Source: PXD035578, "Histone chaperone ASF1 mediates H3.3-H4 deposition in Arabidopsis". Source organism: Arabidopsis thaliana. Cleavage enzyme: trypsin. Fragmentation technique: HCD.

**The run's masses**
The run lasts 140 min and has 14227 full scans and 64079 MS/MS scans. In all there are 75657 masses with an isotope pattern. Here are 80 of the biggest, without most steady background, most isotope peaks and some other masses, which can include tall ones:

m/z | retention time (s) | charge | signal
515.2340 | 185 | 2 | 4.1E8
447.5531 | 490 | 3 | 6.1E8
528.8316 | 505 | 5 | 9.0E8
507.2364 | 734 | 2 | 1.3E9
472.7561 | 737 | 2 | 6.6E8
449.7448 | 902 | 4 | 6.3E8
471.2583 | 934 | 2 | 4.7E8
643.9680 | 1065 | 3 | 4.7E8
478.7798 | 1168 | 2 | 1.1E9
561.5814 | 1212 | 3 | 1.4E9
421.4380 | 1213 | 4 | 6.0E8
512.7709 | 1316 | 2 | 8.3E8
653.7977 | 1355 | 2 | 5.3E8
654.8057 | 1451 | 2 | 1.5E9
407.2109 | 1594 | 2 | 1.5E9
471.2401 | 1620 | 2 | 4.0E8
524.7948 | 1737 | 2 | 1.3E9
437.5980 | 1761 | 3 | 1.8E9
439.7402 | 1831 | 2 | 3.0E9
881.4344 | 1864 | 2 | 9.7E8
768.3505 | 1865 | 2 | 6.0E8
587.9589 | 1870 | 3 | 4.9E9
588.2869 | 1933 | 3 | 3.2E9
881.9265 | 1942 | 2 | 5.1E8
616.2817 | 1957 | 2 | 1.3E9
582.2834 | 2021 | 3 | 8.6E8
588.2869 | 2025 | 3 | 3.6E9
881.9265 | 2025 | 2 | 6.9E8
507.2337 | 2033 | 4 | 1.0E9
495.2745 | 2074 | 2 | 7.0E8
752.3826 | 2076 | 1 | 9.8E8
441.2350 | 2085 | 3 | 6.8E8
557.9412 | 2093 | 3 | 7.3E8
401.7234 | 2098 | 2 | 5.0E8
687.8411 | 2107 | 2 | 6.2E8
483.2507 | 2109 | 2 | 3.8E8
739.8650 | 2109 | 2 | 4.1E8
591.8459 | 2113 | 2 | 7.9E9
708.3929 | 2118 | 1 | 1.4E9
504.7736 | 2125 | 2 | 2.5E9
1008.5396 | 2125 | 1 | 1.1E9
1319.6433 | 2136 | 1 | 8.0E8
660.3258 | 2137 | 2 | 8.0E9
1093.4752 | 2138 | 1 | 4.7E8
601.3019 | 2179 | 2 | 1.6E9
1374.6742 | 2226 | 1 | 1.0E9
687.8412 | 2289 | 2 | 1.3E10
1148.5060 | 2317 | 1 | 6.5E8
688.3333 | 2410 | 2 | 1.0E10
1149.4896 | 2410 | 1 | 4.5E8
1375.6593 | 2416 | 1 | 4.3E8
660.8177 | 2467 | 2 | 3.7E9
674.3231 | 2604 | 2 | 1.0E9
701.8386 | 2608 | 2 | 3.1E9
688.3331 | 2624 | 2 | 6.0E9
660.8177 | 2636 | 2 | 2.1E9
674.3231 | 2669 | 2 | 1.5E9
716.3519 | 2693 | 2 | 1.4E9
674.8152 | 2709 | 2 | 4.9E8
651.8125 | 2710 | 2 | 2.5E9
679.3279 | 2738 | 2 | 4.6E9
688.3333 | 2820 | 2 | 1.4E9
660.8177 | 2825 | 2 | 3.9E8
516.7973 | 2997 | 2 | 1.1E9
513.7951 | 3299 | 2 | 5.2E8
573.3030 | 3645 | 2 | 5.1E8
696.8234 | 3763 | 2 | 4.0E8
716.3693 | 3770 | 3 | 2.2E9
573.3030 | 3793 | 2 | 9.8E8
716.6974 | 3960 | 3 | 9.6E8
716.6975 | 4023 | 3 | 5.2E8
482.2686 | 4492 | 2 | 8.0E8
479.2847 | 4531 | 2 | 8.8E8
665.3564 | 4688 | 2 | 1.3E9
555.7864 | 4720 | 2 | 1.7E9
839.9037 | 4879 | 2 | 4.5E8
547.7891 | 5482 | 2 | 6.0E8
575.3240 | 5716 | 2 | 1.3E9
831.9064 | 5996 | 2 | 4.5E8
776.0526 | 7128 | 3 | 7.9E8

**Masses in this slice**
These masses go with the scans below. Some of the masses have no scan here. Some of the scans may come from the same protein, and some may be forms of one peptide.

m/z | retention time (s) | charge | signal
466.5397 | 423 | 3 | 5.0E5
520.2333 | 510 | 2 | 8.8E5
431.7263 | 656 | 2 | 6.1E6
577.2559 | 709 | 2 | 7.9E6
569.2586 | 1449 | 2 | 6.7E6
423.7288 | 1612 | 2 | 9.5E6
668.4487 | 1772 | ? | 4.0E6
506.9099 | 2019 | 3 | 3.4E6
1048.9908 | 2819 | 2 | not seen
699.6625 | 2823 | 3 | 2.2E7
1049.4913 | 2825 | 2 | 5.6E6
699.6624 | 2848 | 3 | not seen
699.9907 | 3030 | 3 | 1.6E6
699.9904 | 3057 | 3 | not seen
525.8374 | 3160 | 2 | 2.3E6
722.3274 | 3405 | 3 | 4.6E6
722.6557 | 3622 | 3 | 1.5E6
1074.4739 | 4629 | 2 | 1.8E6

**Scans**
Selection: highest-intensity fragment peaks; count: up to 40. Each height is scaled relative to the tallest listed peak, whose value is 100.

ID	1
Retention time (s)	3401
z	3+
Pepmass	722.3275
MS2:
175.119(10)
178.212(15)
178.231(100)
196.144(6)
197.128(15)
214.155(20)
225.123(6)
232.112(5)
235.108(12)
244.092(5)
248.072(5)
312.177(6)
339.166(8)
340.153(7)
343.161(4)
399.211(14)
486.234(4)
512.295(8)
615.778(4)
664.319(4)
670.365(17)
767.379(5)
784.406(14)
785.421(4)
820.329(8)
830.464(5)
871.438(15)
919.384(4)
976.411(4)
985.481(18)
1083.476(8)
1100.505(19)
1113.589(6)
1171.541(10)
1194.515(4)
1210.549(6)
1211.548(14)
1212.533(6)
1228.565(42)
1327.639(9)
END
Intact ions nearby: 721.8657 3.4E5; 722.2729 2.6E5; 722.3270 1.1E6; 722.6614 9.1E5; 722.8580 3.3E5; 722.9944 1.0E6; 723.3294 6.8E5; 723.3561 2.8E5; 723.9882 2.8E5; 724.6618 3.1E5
Candidate peptides:
1) QIDFSSC(+57.02)VGADNSNGTLSHR - almost certain
What each peak is: 1228.57 y12, 214.16 a2, 1100.51 y10, 985.48 y9, 670.37 y6, 871.44 y8, 399.21 y3, 1211.55 y12-NH3, 784.41 y7, 235.11 internal FS, 175.12 y1, 1171.54 y11, 1327.64 y13, 820.33 b7-H2O, 1083.48 y10-NH3, 339.17 b3-H2O, 512.30 y4, 340.15 b3-NH3, 312.18 y2, 225.12 b2-NH3, 1210.55 y12-H2O, 244.09 internal GAD, 248.07 internal SC(+57.02), 767.38 y7-NH3, 486.23 b4-H2O, 664.32 y13++, 976.41 b9-H2O, 343.16 internal VGAD

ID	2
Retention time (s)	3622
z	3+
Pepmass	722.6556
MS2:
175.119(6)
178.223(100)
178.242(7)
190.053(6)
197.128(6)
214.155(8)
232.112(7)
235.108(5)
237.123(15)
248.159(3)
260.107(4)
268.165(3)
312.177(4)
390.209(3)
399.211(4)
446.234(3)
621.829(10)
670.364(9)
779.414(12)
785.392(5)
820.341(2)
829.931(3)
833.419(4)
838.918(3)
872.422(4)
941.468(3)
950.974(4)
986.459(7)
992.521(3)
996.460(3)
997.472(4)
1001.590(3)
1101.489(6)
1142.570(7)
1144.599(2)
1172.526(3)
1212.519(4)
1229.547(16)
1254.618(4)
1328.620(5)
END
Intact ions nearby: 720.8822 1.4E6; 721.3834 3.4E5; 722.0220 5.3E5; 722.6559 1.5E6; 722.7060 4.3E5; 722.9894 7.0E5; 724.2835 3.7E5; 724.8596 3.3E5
Relative to scan 1, the neutral mass is about 0.98 Da heavier. The peaks in common include scan 1's y1, y2, y3 and y6. Moved by the same mass: that scan's y7 to 785.39, y8 to 872.42, y9 to 986.46, y10 to 1101.49, y11 to 1172.53.
Candidate peptides:
1) QIDFSSC(+57.02)VGADNSN(+0.98)GTLSHR - almost certain
What each peak is: 1229.55 y12, 670.36 y6, 214.16 a2, 986.46 y9, 1101.49 y10, 175.12 y1, 1328.62 y13, 785.39 y7, 312.18 y2, 872.42 y8, 399.21 y3, 1212.52 y12-NH3, 1172.53 y11, 820.34 b7-H2O

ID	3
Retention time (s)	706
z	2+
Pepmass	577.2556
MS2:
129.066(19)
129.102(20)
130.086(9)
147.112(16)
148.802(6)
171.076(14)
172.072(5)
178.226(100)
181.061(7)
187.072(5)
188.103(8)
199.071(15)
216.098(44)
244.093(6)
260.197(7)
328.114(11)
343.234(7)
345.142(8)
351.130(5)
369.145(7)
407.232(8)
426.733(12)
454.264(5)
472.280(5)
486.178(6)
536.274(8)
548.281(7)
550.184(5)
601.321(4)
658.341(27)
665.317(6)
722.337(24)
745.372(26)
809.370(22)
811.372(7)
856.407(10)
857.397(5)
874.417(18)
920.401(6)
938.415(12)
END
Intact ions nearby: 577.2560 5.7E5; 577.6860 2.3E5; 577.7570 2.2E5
Candidate peptides:
1) TNESGEEM(+15.99)LK - almost certain
What each peak is: 216.10 b2, 658.34 y6-CH4SO, 745.37 y7-CH4SO, 722.34 y6, 809.37 y7, 129.10 y1-H2O, 874.42 y8-CH4SO, 147.11 y1, 199.07 b2-NH3, 938.42 y8, 328.11 b3-NH3, 130.09 y1-NH3, 536.27 y4, 407.23 y3, 188.10 a2, 345.14 b3, 260.20 y2, 343.23 y3-CH4SO, 665.32 y5, 920.40 y8-H2O, 601.32 y5-CH4SO

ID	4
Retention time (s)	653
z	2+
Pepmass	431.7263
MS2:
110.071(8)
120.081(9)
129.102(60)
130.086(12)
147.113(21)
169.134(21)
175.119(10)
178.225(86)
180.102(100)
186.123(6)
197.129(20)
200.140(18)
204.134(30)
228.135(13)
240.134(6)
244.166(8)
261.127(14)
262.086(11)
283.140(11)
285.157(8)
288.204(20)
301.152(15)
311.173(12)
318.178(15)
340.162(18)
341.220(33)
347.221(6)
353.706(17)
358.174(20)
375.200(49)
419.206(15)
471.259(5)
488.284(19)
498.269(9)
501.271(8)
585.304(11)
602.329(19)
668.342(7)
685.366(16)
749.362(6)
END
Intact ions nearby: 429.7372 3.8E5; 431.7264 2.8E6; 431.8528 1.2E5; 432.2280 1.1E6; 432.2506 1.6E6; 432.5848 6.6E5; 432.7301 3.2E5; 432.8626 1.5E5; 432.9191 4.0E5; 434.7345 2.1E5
Candidate peptides:
1) LM(+15.99)NLGNGK - almost certain
What each peak is: 129.10 y1-H2O, 375.20 y4, 204.13 y2, 147.11 y1, 197.13 b2-CH4SO, 358.17 y4-NH3, 602.33 y6, 488.28 y5, 685.37 y7-CH4SO, 318.18 y3, 301.15 y3-NH3, 261.13 b2, 130.09 y1-NH3, 311.17 b3-CH4SO, 585.30 y6-NH3, 285.16 internal NLG, 749.36 y7, 186.12 y2-H2O, 471.26 y5-NH3

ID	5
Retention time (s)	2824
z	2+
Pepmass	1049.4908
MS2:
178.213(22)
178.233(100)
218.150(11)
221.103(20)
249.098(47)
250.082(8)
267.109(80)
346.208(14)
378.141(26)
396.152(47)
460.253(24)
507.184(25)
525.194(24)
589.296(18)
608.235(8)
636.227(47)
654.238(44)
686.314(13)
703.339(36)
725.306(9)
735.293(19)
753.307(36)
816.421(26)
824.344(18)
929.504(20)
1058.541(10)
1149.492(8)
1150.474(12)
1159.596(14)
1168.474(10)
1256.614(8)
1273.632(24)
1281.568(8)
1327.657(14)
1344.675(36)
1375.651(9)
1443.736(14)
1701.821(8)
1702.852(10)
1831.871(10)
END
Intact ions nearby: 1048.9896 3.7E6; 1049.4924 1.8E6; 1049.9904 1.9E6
Candidate peptides:
1) EHEEEVANTELLNENGAAK isolated at M+1 - almost certain
What each peak is: 267.11 b2, 636.23 b5-H2O, 249.10 b2-H2O, 396.15 b3, 654.24 b5, 703.34 y7, 1344.68 y13, 753.31 b6, 378.14 b3-H2O, 816.42 y8, 507.18 b4-H2O, 525.19 b4, 1273.63 y12, 460.25 y5, 929.50 y9, 735.29 b6-H2O, 589.30 y6, 824.34 b7, 1443.74 y14, 1159.60 y11, 1327.66 y13-NH3, 346.21 y4, 686.31 y7-NH3, 1150.47 b10-H2O, 218.15 y2, 1058.54 y10, 1168.47 b10, 725.31 a6, 1281.57 b11, 1256.61 y12-NH3, 1701.82 y16

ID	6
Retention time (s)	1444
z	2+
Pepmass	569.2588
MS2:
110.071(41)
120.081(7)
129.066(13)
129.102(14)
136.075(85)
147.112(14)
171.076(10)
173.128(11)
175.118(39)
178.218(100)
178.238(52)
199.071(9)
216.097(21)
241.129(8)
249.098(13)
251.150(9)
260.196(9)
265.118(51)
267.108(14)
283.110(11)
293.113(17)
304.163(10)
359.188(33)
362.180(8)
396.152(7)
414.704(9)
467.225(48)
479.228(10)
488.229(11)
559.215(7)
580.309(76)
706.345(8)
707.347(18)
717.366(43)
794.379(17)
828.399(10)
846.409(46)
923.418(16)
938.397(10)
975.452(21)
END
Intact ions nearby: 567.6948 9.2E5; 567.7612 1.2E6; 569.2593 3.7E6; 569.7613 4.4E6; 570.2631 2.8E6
Against scan 3, the neutral mass is about 15.99 Da lighter. The peaks in common include scan 3's b2, y1 and y2. Moved by the same mass: that scan's y6 to 706.35.
Candidate peptides:
1) TNESGEEMLK - highly likely
What each peak is: 216.10 b2, 129.10 y1-H2O, 147.11 y1, 199.07 b2-NH3, 260.20 y2, 706.35 y6
Probable co-eluting peptide: YEEHLYER, 2+, precursor 569.76. Ions: 175.12 y1, 293.11 b2, 304.16 y2, 467.23 y3, 559.22 b4, 580.31 y4, 717.37 y5, 846.41 y6, 975.45 y7

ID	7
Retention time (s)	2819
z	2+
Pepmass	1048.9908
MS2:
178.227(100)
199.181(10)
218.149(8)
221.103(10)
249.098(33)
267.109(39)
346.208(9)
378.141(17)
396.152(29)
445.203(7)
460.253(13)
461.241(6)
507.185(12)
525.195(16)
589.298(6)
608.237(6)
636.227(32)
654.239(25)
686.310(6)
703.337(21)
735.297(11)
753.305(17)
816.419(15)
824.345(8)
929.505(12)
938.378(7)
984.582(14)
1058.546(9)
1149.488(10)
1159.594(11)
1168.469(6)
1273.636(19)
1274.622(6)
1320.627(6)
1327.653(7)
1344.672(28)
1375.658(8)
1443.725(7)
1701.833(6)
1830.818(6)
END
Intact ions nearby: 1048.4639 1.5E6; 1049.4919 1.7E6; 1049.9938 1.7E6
Candidate peptides:
1) EHEEEVANTELLNENGAAK - almost certain
What each peak is: 267.11 b2, 249.10 b2-H2O, 636.23 b5-H2O, 396.15 b3, 1344.67 y13, 654.24 b5, 703.34 y7, 1273.64 y12, 378.14 b3-H2O, 753.31 b6, 525.20 b4, 816.42 y8, 460.25 y5, 929.51 y9, 507.19 b4-H2O, 735.30 b6-H2O, 1159.59 y11, 1058.55 y10, 346.21 y4, 218.15 y2, 824.35 b7, 1443.73 y14, 1327.65 y13-NH3, 938.38 b8, 686.31 y7-NH3, 589.30 y6, 1701.83 y16, 1168.47 b10

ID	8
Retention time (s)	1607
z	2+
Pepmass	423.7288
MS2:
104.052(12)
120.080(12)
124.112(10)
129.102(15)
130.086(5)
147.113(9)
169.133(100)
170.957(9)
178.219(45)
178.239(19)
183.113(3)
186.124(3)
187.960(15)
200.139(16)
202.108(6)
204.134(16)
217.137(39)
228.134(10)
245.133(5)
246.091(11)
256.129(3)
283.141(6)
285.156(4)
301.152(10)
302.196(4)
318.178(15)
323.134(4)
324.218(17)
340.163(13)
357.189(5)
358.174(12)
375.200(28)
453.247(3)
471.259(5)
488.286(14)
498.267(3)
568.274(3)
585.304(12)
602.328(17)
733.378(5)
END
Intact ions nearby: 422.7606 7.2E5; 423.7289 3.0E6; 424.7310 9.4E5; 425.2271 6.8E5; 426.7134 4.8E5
Compared with scan 4, this peptide measures about 16.00 Da lighter. Recurring here: that scan's y1, y2, y3, y4, y5 and y6. Shifted by that mass: scan 4's b2 to 245.13, y7 to 733.38.
Candidate peptides:
1) LMNLGNGK - almost certain
What each peak is: 217.14 a2, 375.20 y4, 602.33 y6, 204.13 y2, 129.10 y1-H2O, 318.18 y3, 488.29 y5, 104.05 imm. M, 585.30 y6-NH3, 358.17 y4-NH3, 301.15 y3-NH3, 147.11 y1, 733.38 y7, 130.09 y1-NH3, 357.19 y4-H2O, 245.13 b2, 471.26 y5-NH3, 285.16 internal NLG, 186.12 y2-H2O

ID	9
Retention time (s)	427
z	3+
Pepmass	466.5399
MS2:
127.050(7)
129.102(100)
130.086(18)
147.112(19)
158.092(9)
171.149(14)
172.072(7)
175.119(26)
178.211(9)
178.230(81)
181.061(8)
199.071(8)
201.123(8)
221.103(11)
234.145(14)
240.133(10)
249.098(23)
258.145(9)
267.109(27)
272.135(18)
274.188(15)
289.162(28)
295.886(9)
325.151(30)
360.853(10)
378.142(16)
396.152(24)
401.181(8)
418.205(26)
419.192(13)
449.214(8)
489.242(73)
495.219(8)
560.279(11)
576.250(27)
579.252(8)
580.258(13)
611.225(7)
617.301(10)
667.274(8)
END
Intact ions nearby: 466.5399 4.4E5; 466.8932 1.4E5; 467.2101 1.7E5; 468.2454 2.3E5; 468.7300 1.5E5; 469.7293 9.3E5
Candidate peptides:
1) EHEVN(+0.98)GNGAAENR - more likely than not
2) EHEVNGN(+0.98)GAAENR - less likely
What each peak is, taking the likeliest candidate: 489.24 y4, 289.16 y2, 267.11 b2, 175.12 y1, 418.21 y3, 396.15 b3, 249.10 b2-H2O, 272.14 y2-NH3, 378.14 b3-H2O, 560.28 y5, 617.30 y6, 158.09 y1-NH3, 495.22 b4, 667.27 b6, 401.18 y3-NH3, 172.07 internal GN

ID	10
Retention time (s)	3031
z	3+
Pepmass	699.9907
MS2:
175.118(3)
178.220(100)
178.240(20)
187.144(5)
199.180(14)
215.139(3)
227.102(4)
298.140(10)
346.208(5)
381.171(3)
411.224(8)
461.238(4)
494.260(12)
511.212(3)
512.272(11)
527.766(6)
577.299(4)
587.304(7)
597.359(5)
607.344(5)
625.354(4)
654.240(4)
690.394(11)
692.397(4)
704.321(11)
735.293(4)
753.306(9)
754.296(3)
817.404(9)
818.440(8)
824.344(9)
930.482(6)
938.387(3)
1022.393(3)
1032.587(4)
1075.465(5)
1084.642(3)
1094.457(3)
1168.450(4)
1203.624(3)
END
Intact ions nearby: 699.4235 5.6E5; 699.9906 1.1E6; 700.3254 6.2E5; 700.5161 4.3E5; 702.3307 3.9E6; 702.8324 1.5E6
Compared with scan 7, this peptide measures about 0.98 Da heavier. Recurring here: scan 7's b5, b6, b7, b8 and y4. Moved by the same mass: scan 7's y5 to 461.24, y7 to 704.32, y8 to 817.40, y9 to 930.48.
Candidate peptides:
1) EHEEEVANTELLNEN(+0.98)GAAK - almost certain
What each peak is: 704.32 y7, 753.31 b6, 824.34 b7, 817.40 y8, 930.48 y9, 346.21 y4, 735.29 b6-H2O, 654.24 b5, 461.24 y5, 511.21 b9-H2O++, 1022.39 b9-NH3, 938.39 b8

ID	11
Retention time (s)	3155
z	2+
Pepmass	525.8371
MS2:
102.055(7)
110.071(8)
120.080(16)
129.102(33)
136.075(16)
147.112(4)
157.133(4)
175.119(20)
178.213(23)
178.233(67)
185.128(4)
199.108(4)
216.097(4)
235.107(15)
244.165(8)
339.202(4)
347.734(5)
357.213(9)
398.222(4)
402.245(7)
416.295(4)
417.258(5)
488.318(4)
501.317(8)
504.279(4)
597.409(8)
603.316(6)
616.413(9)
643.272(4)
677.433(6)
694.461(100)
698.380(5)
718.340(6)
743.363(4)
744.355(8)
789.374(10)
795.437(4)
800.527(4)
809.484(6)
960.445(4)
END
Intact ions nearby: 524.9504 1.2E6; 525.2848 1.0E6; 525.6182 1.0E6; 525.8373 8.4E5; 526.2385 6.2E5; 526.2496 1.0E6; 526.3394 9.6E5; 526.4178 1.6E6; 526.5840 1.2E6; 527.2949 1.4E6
Candidate peptides:
1) KLDPPLIVR - almost certain
What each peak is: 694.46 y6, 175.12 y1, 357.21 b3, 597.41 y5, 677.43 y6-NH3, 809.48 y7, 347.73 y6++, 339.20 b3-H2O

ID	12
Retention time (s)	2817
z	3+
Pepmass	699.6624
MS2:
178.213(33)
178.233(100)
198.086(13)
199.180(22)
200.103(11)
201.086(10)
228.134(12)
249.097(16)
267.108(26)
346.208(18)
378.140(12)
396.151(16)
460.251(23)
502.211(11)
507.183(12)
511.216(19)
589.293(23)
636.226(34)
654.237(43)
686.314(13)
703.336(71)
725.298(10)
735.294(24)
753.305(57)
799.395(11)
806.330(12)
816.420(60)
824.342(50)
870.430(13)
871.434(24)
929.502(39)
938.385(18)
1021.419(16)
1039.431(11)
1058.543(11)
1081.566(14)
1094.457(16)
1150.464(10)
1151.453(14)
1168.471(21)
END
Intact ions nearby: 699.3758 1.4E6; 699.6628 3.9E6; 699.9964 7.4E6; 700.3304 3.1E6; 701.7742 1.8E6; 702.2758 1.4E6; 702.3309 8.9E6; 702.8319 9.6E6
The same neutral mass as scan 7, in a different charge state and at about the same time. Shared peaks include that scan's b10, y4, y5, y6, y7, y8, y9 and y10.
Candidate peptides:
1) EHEEEVANTELLNENGAAK - almost certain
What each peak is: 703.34 y7, 816.42 y8, 753.31 b6, 824.34 b7, 654.24 b5, 929.50 y9, 636.23 b5-H2O, 267.11 b2, 735.29 b6-H2O, 589.29 y6, 460.25 y5, 1168.47 b10, 511.22 b9-H2O++, 346.21 y4, 938.39 b8, 249.10 b2-H2O, 1021.42 b9-H2O, 396.15 b3, 1151.45 b10-NH3, 686.31 y7-NH3, 507.18 b4-H2O, 806.33 b7-H2O, 378.14 b3-H2O, 228.13 internal LN, 1058.54 y10, 799.40 y8-NH3, 200.10 internal GAA, 1039.43 b9, 1150.46 b10-H2O

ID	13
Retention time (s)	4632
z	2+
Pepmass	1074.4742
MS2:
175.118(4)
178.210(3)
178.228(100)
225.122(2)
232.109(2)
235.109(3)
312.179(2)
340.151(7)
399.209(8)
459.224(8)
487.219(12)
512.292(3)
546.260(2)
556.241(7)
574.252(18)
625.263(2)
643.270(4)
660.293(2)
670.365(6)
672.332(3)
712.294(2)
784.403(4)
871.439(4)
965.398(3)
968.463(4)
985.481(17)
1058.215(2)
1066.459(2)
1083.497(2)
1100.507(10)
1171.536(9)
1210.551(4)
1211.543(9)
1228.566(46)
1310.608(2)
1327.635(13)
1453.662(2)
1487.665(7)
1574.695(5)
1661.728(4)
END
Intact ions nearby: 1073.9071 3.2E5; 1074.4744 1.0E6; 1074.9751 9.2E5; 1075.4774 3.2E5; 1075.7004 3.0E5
Relative to scan 1, this peptide measures about 17.03 Da lighter. The peaks in common include scan 1's y6, y7, y8, y9, y10, y11, y12 and y13.
Candidate peptides:
1) (-17.03)-QIDFSSC(+57.02)VGADNSNGTLSHR - almost certain
What each peak is: 1228.57 y12, 574.25 b5, 985.48 y9, 1327.64 y13, 487.22 b4, 1100.51 y10, 1171.54 y11, 1211.54 y12-NH3, 459.22 a4, 399.21 y3, 340.15 b3, 556.24 b5-H2O, 1487.67 y14, 670.37 y6, 1574.70 y15, 784.40 y7, 175.12 y1, 871.44 y8, 968.46 y9-NH3, 1210.55 y12-H2O, 643.27 b6-H2O, 1661.73 y16, 512.29 y4, 235.11 internal FS, 225.12 b2, 1310.61 y13-NH3, 546.26 a5, 312.18 y2

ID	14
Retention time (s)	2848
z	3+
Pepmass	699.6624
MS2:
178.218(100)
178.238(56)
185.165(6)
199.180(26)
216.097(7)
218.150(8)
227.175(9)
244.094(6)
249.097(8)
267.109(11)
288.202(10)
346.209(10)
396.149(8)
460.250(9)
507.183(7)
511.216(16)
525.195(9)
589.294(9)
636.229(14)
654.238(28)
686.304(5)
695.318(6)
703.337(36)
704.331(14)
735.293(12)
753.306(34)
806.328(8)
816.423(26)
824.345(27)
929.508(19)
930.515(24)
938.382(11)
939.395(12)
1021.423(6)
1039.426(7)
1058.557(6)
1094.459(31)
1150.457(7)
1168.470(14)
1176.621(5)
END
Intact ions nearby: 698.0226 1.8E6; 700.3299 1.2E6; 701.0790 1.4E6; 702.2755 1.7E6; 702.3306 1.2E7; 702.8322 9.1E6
Same precursor as scan 12. Shared peaks include scan 12's b10, y4, y5, y6, y7, y8, y9 and y10.
Candidate peptides:
1) EHEEEVANTELLNENGAAK - almost certain
What each peak is: 703.34 y7, 753.31 b6, 654.24 b5, 824.35 b7, 199.18 internal LL-CO, 816.42 y8, 929.51 y9, 511.22 b9-H2O++, 636.23 b5-H2O, 1168.47 b10, 735.29 b6-H2O, 267.11 b2, 938.38 b8, 346.21 y4, 460.25 y5, 525.20 b4, 589.29 y6, 227.18 internal LL, 396.15 b3, 249.10 b2-H2O, 806.33 b7-H2O, 218.15 y2, 1150.46 b10-H2O, 507.18 b4-H2O, 216.10 internal NT, 1039.43 b9, 244.09 internal NE, 1021.42 b9-H2O, 1058.56 y10, 686.30 y7-NH3

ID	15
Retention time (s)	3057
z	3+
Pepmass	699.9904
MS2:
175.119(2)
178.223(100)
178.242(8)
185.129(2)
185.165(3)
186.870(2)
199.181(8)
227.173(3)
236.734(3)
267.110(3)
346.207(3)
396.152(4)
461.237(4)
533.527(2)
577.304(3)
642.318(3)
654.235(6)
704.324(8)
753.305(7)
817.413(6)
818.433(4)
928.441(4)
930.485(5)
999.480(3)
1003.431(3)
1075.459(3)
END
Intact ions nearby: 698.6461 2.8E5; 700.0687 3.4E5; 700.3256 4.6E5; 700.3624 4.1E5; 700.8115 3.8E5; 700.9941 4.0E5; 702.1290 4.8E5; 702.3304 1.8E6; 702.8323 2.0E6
Same precursor as scan 10 and at about the same time. Recurring here: scan 10's b5, b6, y4, y5, y7, y8 and y9.
Candidate peptides:
1) EHEEEVANTELLNEN(+0.98)GAAK - almost certain
What each peak is: 704.32 y7, 753.31 b6, 817.41 y8, 654.24 b5, 930.49 y9, 396.15 b3, 461.24 y5, 267.11 b2, 346.21 y4

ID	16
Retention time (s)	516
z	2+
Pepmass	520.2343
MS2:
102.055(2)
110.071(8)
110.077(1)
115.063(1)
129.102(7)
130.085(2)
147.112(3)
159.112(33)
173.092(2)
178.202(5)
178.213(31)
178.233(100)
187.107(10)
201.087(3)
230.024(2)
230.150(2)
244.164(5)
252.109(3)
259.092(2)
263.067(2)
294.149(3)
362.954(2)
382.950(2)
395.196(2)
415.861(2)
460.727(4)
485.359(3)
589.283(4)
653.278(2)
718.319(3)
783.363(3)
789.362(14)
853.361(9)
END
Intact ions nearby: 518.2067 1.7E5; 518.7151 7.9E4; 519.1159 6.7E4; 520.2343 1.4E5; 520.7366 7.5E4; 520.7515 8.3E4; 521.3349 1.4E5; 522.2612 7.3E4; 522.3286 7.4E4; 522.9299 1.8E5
Candidate peptides:
1) SVAEEETM(+15.99)K - highly likely
What each peak is: 159.11 a2, 789.36 y7-CH4SO, 187.11 b2, 853.36 y7, 129.10 y1-H2O, 589.28 y5-CH4SO, 147.11 y1, 294.15 y2, 653.28 y5, 395.20 y3, 102.06 imm. E, 230.15 a3, 130.09 y1-NH3

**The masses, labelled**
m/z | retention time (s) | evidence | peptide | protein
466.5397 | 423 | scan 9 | EHEVN(+0.98)GNGAAENR (site uncertain) | GEBP
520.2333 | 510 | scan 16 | SVAEEETM(+15.99)K | GEBP
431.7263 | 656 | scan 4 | LM(+15.99)NLGNGK | GEBP
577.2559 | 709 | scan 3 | TNESGEEM(+15.99)LK | GEBP
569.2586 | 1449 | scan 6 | TNESGEEMLK | GEBP
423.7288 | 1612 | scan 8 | LMNLGNGK | GEBP
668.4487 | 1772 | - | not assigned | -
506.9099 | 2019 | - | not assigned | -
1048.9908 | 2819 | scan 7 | EHEEEVANTELLNENGAAK | GEBP
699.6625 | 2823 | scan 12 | EHEEEVANTELLNENGAAK | GEBP
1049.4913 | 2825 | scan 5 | EHEEEVANTELLNENGAAK isolated at M+1 | GEBP
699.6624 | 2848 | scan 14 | EHEEEVANTELLNENGAAK | GEBP
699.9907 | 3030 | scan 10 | EHEEEVANTELLNEN(+0.98)GAAK | GEBP
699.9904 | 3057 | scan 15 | EHEEEVANTELLNEN(+0.98)GAAK | GEBP
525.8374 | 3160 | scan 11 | KLDPPLIVR | GEBP
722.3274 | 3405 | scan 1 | QIDFSSC(+57.02)VGADNSNGTLSHR | GEBP
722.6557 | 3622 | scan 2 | QIDFSSC(+57.02)VGADNSN(+0.98)GTLSHR | GEBP
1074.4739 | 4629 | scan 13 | (-17.03)-QIDFSSC(+57.02)VGADNSNGTLSHR | GEBP

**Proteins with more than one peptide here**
- Scans 1, 2, 3, 4, 5, 6, 7, 8, 9, 10, 11, 12, 13, 14, 15 and 16: 7 peptides of GLABROUS1 enhancer-binding protein (GEBP, Q9ASZ1). These scans cover residues 6-25, 39-47, 58-66, 168-209 and 259-266 of its 302 residues.